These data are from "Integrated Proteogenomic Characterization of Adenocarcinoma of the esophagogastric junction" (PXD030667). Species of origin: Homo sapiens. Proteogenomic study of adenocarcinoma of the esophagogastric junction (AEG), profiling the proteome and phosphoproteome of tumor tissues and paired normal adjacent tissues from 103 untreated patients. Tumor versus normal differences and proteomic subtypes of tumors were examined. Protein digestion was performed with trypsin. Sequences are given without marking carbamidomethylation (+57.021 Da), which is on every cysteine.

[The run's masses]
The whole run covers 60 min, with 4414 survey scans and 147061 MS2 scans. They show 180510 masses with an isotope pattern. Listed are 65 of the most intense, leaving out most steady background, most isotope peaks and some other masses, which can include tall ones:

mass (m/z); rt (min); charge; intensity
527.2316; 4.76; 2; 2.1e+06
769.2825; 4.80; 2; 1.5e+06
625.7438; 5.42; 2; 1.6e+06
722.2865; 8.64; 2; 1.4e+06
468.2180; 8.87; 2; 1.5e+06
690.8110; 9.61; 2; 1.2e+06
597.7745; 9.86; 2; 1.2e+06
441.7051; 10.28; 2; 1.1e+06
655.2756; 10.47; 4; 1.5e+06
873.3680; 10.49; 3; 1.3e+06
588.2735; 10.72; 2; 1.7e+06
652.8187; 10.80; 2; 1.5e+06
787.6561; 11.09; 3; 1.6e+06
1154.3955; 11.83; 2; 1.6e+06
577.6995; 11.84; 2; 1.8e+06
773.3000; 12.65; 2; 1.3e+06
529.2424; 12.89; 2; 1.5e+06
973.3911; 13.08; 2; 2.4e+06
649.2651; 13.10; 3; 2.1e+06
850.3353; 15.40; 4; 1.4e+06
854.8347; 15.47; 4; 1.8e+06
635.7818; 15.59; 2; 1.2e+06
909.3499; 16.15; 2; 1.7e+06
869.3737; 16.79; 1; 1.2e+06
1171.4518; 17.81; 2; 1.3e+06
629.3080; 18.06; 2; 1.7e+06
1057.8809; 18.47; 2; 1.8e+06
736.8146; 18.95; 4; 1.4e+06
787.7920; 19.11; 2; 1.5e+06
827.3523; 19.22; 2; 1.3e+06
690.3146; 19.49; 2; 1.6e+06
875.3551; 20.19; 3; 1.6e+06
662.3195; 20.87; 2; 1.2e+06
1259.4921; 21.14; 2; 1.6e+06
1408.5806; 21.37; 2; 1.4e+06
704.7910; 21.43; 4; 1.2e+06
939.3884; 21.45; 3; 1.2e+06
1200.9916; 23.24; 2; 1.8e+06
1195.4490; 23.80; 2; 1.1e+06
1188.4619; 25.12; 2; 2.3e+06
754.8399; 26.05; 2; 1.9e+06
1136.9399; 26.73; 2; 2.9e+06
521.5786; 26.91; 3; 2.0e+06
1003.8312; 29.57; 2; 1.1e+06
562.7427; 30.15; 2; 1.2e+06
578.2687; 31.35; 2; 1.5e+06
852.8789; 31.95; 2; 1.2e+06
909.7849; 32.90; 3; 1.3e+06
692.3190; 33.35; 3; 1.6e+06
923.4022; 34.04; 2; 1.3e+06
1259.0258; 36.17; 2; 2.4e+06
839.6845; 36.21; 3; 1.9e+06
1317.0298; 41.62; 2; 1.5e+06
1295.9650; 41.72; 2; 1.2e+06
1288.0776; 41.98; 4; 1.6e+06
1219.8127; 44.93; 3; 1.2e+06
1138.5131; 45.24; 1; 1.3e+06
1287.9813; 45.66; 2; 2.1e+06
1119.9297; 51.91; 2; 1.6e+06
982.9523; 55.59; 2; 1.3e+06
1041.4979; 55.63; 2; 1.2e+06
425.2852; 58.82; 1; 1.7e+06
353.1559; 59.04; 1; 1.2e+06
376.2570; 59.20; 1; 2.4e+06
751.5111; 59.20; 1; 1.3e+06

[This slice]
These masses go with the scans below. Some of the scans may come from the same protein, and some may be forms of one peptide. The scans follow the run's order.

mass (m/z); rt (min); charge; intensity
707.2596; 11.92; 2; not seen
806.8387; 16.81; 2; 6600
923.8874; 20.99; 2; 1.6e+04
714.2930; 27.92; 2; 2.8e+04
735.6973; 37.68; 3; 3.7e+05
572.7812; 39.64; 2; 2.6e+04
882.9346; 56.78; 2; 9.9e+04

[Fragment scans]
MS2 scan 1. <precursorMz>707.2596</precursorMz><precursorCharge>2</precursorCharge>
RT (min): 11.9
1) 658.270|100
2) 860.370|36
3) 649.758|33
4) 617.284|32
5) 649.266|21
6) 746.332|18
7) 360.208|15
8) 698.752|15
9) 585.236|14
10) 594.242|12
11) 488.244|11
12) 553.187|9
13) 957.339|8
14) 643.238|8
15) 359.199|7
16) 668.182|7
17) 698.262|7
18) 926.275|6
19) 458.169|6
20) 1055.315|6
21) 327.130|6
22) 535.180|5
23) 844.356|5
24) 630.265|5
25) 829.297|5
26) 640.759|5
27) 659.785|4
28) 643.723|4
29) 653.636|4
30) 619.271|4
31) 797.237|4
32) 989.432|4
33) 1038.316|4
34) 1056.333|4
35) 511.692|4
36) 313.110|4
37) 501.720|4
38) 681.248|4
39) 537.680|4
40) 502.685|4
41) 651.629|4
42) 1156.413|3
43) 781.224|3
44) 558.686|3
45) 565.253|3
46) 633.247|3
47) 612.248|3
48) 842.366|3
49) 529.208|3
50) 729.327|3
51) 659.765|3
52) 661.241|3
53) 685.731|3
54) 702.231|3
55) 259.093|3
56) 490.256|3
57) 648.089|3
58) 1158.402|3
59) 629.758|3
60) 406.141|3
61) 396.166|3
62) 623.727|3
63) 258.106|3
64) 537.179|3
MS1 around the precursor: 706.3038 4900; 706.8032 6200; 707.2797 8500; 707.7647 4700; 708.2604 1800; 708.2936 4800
Ion assignments:
359.199,y3
488.244,y4
617.284,y5
746.332,y6
860.370,y7
989.432,y8
1156.413,y9
643.238,y10++
258.106,b3
668.182,b6
797.237,b7
926.275,b8
1055.315,b9
842.366,y7-H2O
594.242,y10-H3PO4++
629.758,y11-H3PO4++
327.130,b4-H3PO4
957.339,b9-H3PO4
658.270,prec-H3PO4++
698.262,prec-H2O++
698.752,prec-NH3++
259.093,int(EE)
Possible peptides:
- GAES(+79.97)ENEEESPR	high, 99%

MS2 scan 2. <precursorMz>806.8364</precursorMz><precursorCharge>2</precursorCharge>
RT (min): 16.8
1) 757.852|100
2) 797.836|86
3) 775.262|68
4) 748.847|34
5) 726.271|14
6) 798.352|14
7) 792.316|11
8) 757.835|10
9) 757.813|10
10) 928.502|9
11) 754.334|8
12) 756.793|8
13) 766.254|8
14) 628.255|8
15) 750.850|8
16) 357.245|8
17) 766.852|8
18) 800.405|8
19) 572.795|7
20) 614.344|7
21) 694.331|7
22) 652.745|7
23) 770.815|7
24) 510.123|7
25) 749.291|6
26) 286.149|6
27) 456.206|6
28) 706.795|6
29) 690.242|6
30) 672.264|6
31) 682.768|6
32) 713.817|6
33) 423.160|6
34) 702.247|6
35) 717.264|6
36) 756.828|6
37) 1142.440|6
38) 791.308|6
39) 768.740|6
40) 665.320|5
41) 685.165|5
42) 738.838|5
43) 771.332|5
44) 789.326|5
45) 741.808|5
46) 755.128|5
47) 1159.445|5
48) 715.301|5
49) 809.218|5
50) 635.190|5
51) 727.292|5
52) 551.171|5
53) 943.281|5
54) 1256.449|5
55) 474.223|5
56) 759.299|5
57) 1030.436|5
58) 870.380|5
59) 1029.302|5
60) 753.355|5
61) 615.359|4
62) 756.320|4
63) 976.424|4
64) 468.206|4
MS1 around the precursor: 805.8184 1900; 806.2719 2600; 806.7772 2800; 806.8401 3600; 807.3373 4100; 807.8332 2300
Ion assignments:
357.245,y3
614.344,y6
800.405,y8
928.502,y9
572.795,y11++
713.817,y13++
685.165,b6
1256.449,b12
628.255,b13-H3PO4++
757.852,prec-H3PO4++
797.836,prec-H2O++
Possible peptides:
- EGS(+79.97)DSEKGEGAEPLK	low, 55%
- EGSDS(+79.97)EKGEGAEPLK	very low, 5%
The doubt is over which residue is modified.

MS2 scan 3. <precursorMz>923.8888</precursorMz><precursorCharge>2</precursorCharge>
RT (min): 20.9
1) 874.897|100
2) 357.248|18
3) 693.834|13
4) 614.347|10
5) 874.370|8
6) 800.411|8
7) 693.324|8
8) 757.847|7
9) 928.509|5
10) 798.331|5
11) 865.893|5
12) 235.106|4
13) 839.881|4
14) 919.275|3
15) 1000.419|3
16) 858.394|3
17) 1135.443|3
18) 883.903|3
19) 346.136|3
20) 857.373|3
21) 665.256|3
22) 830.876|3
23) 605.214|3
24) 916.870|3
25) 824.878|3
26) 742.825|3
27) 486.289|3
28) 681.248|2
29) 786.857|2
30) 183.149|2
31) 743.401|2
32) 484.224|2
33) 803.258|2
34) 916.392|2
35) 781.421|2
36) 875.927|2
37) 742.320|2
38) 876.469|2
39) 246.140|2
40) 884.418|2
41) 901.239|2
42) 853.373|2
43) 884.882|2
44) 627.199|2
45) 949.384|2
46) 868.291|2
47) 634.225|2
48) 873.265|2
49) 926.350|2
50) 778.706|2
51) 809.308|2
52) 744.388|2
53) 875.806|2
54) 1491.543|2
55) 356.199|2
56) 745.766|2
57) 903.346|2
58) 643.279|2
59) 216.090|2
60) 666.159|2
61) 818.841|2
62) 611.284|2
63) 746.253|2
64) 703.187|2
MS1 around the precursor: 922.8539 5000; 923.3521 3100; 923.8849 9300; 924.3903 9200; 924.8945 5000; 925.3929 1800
Ion assignments:
357.248,y3
486.289,y4
614.347,y6
743.401,y7
800.411,y8
928.509,y9
742.320,y14++
235.106,b2
703.187,b6
919.275,b8
681.248,b13++
745.766,b14++
693.324,y14-H3PO4++
757.847,y15-H3PO4++
798.331,y15-NH3++
346.136,b3-H2O
605.214,b6-H3PO4
949.384,b9-H3PO4
1135.443,b11-H3PO4
874.897,prec-H3PO4++
742.825,y14++ 13C
Possible peptides:
- AYEGS(+79.97)DSEKGEGAEPLK	fairly high, 90%
- AYEGSDS(+79.97)EKGEGAEPLK	very low, 10%
The doubt is over which residue is modified.

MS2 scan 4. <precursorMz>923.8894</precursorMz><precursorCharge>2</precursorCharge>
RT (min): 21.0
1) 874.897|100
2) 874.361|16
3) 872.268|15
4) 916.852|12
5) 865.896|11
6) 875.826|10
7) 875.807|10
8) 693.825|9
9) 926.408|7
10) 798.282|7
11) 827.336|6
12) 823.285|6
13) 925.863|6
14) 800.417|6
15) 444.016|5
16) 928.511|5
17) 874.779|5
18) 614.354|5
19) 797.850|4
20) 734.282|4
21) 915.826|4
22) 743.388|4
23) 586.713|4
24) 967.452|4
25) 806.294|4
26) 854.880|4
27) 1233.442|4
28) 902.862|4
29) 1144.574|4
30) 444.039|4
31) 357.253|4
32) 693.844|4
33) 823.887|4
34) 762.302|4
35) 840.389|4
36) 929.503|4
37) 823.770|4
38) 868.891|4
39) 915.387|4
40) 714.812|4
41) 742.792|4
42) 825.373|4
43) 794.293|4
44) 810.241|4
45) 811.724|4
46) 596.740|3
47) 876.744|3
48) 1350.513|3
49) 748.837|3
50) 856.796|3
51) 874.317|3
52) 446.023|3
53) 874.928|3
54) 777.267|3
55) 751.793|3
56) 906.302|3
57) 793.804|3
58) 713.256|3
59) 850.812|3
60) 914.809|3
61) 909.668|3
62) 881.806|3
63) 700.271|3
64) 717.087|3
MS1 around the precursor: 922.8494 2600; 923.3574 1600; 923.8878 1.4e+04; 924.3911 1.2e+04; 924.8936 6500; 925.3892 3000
Ion assignments:
357.253,y3
614.354,y6
743.388,y7
800.417,y8
928.511,y9
1144.574,y11
1233.442,b11
794.293,b15++
797.850,y15-H2O++
596.740,b12-H3PO4++
874.897,prec-H3PO4++
915.387,prec-NH3++
Possible peptides:
- AYEGS(+79.97)DSEKGEGAEPLK	low, 40%
- AY(+79.97)EGSDSEKGEGAEPLK	very low, 20%
- AYEGSDS(+79.97)EKGEGAEPLK	very low, 15%
The doubt is over which residue is modified.

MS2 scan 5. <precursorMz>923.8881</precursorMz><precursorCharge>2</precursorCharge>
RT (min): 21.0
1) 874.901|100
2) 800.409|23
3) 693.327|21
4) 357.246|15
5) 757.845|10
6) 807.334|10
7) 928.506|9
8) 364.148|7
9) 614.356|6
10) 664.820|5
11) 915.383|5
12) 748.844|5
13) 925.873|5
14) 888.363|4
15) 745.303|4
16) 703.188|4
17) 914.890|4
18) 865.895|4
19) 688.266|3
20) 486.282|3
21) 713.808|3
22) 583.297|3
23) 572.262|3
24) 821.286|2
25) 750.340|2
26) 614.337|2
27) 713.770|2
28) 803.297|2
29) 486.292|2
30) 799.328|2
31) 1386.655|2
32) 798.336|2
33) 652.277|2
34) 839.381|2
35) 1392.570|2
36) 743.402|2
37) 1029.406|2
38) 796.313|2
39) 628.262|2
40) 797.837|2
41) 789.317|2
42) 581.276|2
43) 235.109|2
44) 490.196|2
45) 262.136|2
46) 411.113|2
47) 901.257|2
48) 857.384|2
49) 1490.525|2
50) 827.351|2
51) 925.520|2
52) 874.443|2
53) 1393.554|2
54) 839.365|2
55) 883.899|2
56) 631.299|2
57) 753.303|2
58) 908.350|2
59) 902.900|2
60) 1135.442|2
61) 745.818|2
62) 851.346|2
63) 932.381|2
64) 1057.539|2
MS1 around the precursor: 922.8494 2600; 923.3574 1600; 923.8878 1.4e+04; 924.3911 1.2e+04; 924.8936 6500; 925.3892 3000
Same precursor as scan 3 and at about the same time. The peaks in common include scan 3's b2, b6, y3, y4, y6, y7, y8 and y9.
Ion assignments:
357.246,y3
486.292,y4
614.356,y6
743.402,y7
800.409,y8
928.506,y9
1057.539,y10
713.808,y13++
888.363,y16++
235.109,b2
364.148,b3
703.188,b6
1490.525,b14
664.820,y13-H3PO4++
693.327,y14-H3PO4++
757.845,y15-H3PO4++
797.837,y15-H2O++
798.336,y15-NH3++
839.381,y16-H3PO4++
490.196,b5-H3PO4
821.286,b8-H3PO4
901.257,b8-H2O
1135.442,b11-H3PO4
1392.570,b14-H3PO4
745.303,b15-H3PO4++
874.901,prec-H3PO4++
914.890,prec-H2O++
915.383,prec-NH3++
Possible peptides:
- AYEGS(+79.97)DSEKGEGAEPLK	fairly high, 95%

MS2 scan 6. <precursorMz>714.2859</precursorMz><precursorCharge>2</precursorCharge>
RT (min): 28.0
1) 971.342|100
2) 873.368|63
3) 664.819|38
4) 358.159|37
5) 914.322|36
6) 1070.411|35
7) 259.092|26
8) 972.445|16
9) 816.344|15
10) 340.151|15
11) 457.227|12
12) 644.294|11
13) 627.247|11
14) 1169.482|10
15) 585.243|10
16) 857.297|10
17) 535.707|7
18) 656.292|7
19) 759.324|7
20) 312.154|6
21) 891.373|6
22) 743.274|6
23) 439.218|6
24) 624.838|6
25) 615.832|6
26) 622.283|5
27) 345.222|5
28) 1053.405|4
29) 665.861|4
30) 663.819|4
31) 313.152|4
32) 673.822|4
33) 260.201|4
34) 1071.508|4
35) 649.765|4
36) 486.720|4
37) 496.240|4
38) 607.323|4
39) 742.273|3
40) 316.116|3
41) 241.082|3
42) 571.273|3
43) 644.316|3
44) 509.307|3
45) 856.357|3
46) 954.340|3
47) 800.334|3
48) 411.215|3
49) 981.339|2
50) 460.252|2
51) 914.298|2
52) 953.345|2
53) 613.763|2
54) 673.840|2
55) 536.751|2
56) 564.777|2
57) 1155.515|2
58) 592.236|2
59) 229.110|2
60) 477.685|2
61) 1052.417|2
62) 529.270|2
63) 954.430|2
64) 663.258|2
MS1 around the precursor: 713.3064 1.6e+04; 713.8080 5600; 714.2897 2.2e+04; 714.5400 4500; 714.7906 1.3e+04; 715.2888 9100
Ion assignments:
345.222,y3
460.252,y4
627.247,y5
742.273,y6
857.297,y7
914.322,y8
971.342,y9
1070.411,y10
535.707,y10++
1169.482,y11
585.243,y11++
649.765,y12++
259.092,b2
358.159,b3
457.227,b4
571.273,b6
529.270,y5-H3PO4
644.294,y6-H3PO4
759.324,y7-H3PO4
816.344,y8-H3PO4
873.368,y9-H3PO4
486.720,y10-H3PO4++
1071.508,y11-H3PO4
241.082,b2-H2O
340.151,b3-H2O
439.218,b4-H2O
496.240,b5-H2O
Possible peptides:
- EEVVGGDDS(+79.97)DGLR	high, 99%

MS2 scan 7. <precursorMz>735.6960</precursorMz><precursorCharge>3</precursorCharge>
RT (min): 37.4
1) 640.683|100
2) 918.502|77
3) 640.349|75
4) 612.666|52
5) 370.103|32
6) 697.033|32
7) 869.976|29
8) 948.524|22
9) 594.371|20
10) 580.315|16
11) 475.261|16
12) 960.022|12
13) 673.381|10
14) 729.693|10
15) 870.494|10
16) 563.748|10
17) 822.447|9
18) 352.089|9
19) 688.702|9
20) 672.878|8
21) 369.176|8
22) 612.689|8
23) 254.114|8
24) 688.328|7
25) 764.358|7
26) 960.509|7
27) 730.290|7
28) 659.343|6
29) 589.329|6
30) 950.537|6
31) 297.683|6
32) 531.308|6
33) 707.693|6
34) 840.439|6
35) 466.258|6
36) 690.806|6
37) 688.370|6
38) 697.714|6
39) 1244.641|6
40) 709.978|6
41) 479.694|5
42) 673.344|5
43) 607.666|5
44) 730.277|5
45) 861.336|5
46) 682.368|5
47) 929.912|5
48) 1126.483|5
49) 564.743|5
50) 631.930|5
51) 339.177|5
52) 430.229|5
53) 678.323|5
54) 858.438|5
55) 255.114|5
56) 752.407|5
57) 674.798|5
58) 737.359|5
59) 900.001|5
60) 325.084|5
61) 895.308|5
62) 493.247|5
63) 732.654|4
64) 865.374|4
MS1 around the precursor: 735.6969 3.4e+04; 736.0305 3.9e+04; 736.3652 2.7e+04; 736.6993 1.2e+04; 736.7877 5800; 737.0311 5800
Ion assignments:
948.524,b8
1126.483,y10-H2O
563.748,y10-H2O++
729.693,prec-H2O+++
Possible peptides:
- YQVLLSLMLSSQT(+79.97)KDQVTA	very low, 15%
- YQVLLSLMLS(+79.97)SQTKDQVTA	very low, 15%
- YQVLLSLMLSSQTKDQVT(+79.97)A	very low, 15%
- YQVLLSLMLSS(+79.97)QTKDQVTA	very low, 15%
The doubt is over which residue is modified.

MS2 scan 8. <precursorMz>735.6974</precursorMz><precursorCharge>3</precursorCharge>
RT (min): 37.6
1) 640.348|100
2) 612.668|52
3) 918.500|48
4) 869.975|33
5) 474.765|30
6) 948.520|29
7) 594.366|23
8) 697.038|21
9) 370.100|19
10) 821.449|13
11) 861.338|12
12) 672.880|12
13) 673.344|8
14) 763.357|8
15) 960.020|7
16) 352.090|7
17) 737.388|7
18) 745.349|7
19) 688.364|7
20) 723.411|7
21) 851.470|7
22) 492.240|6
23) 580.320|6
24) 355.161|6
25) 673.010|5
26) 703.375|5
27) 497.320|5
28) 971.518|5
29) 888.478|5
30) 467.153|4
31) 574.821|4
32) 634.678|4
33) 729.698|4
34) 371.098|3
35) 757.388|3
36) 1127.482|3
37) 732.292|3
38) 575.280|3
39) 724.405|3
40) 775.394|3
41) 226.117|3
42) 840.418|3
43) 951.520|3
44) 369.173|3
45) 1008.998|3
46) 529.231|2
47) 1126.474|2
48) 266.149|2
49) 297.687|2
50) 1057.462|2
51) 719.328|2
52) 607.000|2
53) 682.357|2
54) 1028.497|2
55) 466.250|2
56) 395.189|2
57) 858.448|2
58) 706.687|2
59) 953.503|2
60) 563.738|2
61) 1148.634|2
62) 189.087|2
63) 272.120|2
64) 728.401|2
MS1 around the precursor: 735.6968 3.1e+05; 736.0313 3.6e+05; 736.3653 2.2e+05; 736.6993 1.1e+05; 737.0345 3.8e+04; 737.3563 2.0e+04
Ion assignments:
1057.462,y9
529.231,y9++
948.520,b8
1148.634,b10
1126.474,y10-H2O
563.738,y10-H2O++
729.698,prec-H2O+++
1127.482,y10-H2O 13C
Possible peptides:
- YQVLLSLMLSSQTKDQVT(+79.97)A	very low, 20%
- YQVLLSLMLSSQT(+79.97)KDQVTA	very low, 15%
- YQVLLSLMLSS(+79.97)QTKDQVTA	very low, 10%
The doubt is over which residue is modified.

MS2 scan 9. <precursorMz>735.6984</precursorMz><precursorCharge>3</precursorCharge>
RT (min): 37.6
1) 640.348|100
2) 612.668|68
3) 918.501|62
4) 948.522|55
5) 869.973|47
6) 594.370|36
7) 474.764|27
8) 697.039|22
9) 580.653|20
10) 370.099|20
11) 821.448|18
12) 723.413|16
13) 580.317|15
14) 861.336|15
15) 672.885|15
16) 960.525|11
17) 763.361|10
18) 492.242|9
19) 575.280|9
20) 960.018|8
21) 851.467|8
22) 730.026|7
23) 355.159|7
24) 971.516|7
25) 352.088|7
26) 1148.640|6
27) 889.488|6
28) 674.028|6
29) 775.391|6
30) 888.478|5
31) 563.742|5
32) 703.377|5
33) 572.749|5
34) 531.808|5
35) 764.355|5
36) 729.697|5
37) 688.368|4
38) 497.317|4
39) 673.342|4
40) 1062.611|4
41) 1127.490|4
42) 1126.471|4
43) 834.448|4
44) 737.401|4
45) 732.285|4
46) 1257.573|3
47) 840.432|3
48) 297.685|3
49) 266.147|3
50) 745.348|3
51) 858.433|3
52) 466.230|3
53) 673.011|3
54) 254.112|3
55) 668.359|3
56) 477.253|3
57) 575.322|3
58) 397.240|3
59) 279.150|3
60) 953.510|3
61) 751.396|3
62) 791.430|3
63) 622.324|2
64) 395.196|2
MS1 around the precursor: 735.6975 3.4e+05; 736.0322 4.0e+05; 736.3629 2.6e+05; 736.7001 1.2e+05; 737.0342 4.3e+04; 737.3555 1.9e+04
Ion assignments:
572.749,y10++
1257.573,y11
948.522,b8
1148.640,b10
1126.471,y10-H2O
563.742,y10-H2O++
729.697,prec-H2O+++
730.026,prec-NH3+++
Possible peptides:
- YQVLLSLMLSS(+79.97)QTKDQVTA	very low, 20%
- YQVLLSLMLSSQT(+79.97)KDQVTA	very low, 15%
- YQVLLSLMLSSQTKDQVT(+79.97)A	very low, 10%
The doubt is over which residue is modified.

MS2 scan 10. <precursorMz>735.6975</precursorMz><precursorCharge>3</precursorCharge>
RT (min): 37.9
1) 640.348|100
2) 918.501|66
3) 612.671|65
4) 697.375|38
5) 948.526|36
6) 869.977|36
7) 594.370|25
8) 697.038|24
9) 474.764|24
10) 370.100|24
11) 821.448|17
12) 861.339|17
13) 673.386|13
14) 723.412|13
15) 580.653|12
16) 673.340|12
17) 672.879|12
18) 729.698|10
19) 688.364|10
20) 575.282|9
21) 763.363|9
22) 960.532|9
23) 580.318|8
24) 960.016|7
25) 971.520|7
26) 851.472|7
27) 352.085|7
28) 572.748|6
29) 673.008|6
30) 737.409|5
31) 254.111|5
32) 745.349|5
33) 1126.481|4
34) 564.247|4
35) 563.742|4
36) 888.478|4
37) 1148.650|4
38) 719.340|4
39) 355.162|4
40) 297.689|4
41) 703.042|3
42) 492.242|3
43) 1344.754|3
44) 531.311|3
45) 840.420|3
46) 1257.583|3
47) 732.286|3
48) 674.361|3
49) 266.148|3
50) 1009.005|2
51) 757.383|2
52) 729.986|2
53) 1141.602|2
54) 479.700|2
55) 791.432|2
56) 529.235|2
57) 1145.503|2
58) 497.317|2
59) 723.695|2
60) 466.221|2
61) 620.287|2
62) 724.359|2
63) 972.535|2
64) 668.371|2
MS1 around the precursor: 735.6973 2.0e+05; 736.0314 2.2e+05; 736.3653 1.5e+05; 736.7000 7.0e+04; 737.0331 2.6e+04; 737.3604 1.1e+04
Ion assignments:
529.235,y9++
572.748,y10++
1257.583,y11
948.526,b8
1148.650,b10
1126.481,y10-H2O
563.742,y10-H2O++
564.247,y10-NH3++
620.287,y11-H2O++
972.535,y18-H3PO4++
703.042,prec-H3PO4+++
729.698,prec-H2O+++
Possible peptides:
- YQVLLSLMLSS(+79.97)QTKDQVTA	very low, 30%
- YQVLLSLMLSSQTKDQVT(+79.97)A	very low, 15%
- YQVLLSLMLSSQT(+79.97)KDQVTA	very low, 15%
The doubt is over which residue is modified.

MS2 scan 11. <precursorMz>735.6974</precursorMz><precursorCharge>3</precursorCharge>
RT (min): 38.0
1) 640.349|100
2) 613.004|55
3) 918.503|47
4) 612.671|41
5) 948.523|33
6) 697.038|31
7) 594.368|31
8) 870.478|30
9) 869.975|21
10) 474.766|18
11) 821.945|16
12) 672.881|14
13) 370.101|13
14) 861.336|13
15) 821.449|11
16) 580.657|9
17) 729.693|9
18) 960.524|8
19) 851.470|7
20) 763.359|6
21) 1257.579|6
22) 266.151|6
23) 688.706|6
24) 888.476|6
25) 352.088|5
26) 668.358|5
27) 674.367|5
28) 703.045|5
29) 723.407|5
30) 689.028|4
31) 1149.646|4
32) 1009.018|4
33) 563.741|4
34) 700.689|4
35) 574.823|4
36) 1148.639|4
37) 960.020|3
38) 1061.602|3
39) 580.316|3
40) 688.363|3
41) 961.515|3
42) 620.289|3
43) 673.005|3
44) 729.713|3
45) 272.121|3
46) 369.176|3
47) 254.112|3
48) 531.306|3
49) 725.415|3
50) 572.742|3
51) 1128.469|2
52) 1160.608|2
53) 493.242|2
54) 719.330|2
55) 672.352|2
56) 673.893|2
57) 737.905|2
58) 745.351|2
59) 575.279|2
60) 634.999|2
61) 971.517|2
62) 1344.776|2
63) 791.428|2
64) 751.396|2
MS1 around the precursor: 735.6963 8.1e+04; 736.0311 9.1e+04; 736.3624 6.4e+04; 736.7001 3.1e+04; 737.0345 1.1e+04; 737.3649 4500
Ion assignments:
572.742,y10++
1257.579,y11
948.523,b8
1061.602,b9
1148.639,b10
563.741,y10-H2O++
620.289,y11-H2O++
703.045,prec-H3PO4+++
729.693,prec-H2O+++
1149.646,b10 13C
Possible peptides:
- YQVLLSLMLSS(+79.97)QTKDQVTA	very low, 35%
- YQVLLSLMLSSQT(+79.97)KDQVTA	very low, 15%
- YQVLLSLMLSSQTKDQVT(+79.97)A	very low, 10%
The doubt is over which residue is modified.

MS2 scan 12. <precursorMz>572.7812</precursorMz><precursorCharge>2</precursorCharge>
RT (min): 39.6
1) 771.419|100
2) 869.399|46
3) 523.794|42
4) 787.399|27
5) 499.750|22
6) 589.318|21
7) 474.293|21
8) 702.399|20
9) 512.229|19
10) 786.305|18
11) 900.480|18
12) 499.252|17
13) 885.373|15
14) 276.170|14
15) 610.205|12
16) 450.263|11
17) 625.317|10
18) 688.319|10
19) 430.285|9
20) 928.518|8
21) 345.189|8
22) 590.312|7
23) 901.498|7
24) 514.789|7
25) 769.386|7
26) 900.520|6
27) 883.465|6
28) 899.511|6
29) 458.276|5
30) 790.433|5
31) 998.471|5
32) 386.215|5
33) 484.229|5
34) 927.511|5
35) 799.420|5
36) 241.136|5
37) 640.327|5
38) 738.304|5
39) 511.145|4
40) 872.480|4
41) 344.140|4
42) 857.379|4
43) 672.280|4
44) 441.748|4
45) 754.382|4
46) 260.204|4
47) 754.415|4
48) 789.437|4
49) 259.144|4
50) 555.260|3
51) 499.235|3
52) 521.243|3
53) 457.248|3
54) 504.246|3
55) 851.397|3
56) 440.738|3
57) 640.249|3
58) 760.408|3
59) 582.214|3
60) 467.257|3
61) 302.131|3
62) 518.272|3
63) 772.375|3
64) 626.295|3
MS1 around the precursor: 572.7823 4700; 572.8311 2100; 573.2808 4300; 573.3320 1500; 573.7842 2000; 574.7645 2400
Ion assignments:
474.293,y4
589.318,y5
702.399,y6
869.399,y7
499.252,y8++
276.170,b2
786.305,b6
885.373,b7
771.419,y7-H3PO4
851.397,y7-H2O
386.215,y7-H3PO4++
899.511,y8-H3PO4
450.263,y8-H3PO4++
259.144,b2-NH3
345.189,b3-H3PO4
458.276,b4-H3PO4
787.399,b7-H3PO4
900.480,b8-H3PO4
857.379,a7
523.794,prec-H3PO4++
511.145,int(S(+79.97)LDD)
499.750,y8++ 13C
900.520,y8-H3PO4 13C
Possible peptides:
- FKS(+79.97)LDDVIK	high, 99%

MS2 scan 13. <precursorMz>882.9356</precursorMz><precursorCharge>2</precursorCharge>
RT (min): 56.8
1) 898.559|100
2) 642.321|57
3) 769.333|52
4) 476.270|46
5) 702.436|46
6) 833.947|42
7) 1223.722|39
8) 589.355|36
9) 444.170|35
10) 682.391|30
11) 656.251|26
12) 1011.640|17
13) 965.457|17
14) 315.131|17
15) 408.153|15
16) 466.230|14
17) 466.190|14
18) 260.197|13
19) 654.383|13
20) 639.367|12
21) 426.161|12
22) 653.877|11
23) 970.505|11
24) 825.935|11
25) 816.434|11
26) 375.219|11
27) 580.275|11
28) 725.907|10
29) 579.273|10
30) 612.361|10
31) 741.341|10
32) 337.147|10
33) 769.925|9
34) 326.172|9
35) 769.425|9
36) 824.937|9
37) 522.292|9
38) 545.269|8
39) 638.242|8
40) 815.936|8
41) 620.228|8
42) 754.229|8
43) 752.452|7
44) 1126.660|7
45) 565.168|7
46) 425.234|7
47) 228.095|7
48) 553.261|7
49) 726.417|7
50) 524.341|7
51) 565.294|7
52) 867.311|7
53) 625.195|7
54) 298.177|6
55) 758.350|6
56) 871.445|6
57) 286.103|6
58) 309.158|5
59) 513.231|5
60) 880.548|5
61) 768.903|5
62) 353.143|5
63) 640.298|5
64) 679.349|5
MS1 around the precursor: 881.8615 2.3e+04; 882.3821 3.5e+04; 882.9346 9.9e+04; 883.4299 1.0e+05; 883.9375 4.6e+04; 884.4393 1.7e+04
Ion assignments:
260.197,y2
375.219,y3
476.270,y4
589.355,y5
702.436,y6
898.559,y8
1011.640,y9
1126.660,y10
1223.722,y11
612.361,y11++
754.229,b7
867.311,b8
880.548,y8-H2O
653.877,y12-H3PO4++
682.391,y13-H3PO4++
725.907,y14-H3PO4++
769.425,y15-H3PO4++
286.103,b3-H2O
444.170,b5-H3PO4
656.251,b7-H3PO4
769.333,b8-H3PO4
965.457,b10-H3PO4
833.947,prec-H3PO4++
326.172,int(PDL)
522.292,int(PDLPV)
524.341,int(PVLLT)
639.367,int(PVLLTD)
654.383,y12-H3PO4++ 13C
769.925,y15-H3PO4++ 13C
Possible peptides:
- (+42.01)-SSSGT(+79.97)PDLPVLLTDLK	fairly high, 95%

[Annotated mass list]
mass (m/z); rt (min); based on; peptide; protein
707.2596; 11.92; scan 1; GAES(+79.97)ENEEESPR; ZNF629
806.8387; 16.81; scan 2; EGS(+79.97)DSEKGEGAEPLK (uncertain); NTHL1, if the peptide is right
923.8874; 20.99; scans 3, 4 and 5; AYEGS(+79.97)DSEKGEGAEPLK; NTHL1
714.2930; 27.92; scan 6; EEVVGGDDS(+79.97)DGLR; YY1
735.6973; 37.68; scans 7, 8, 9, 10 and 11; YQVLLSLMLSS(+79.97)QTKDQVTA (only a guess); NTHL1, if the peptide is right
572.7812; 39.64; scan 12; FKS(+79.97)LDDVIK; ALDH1A1
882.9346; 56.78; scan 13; (+42.01)-SSSGT(+79.97)PDLPVLLTDLK; ALDH1A1

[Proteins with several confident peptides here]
- Scans 12 and 13: 2 peptides of Aldehyde dehydrogenase 1A1 (ALDH1A1, P00352). These scans cover residues 2-17 and 411-419 of its 501 residues.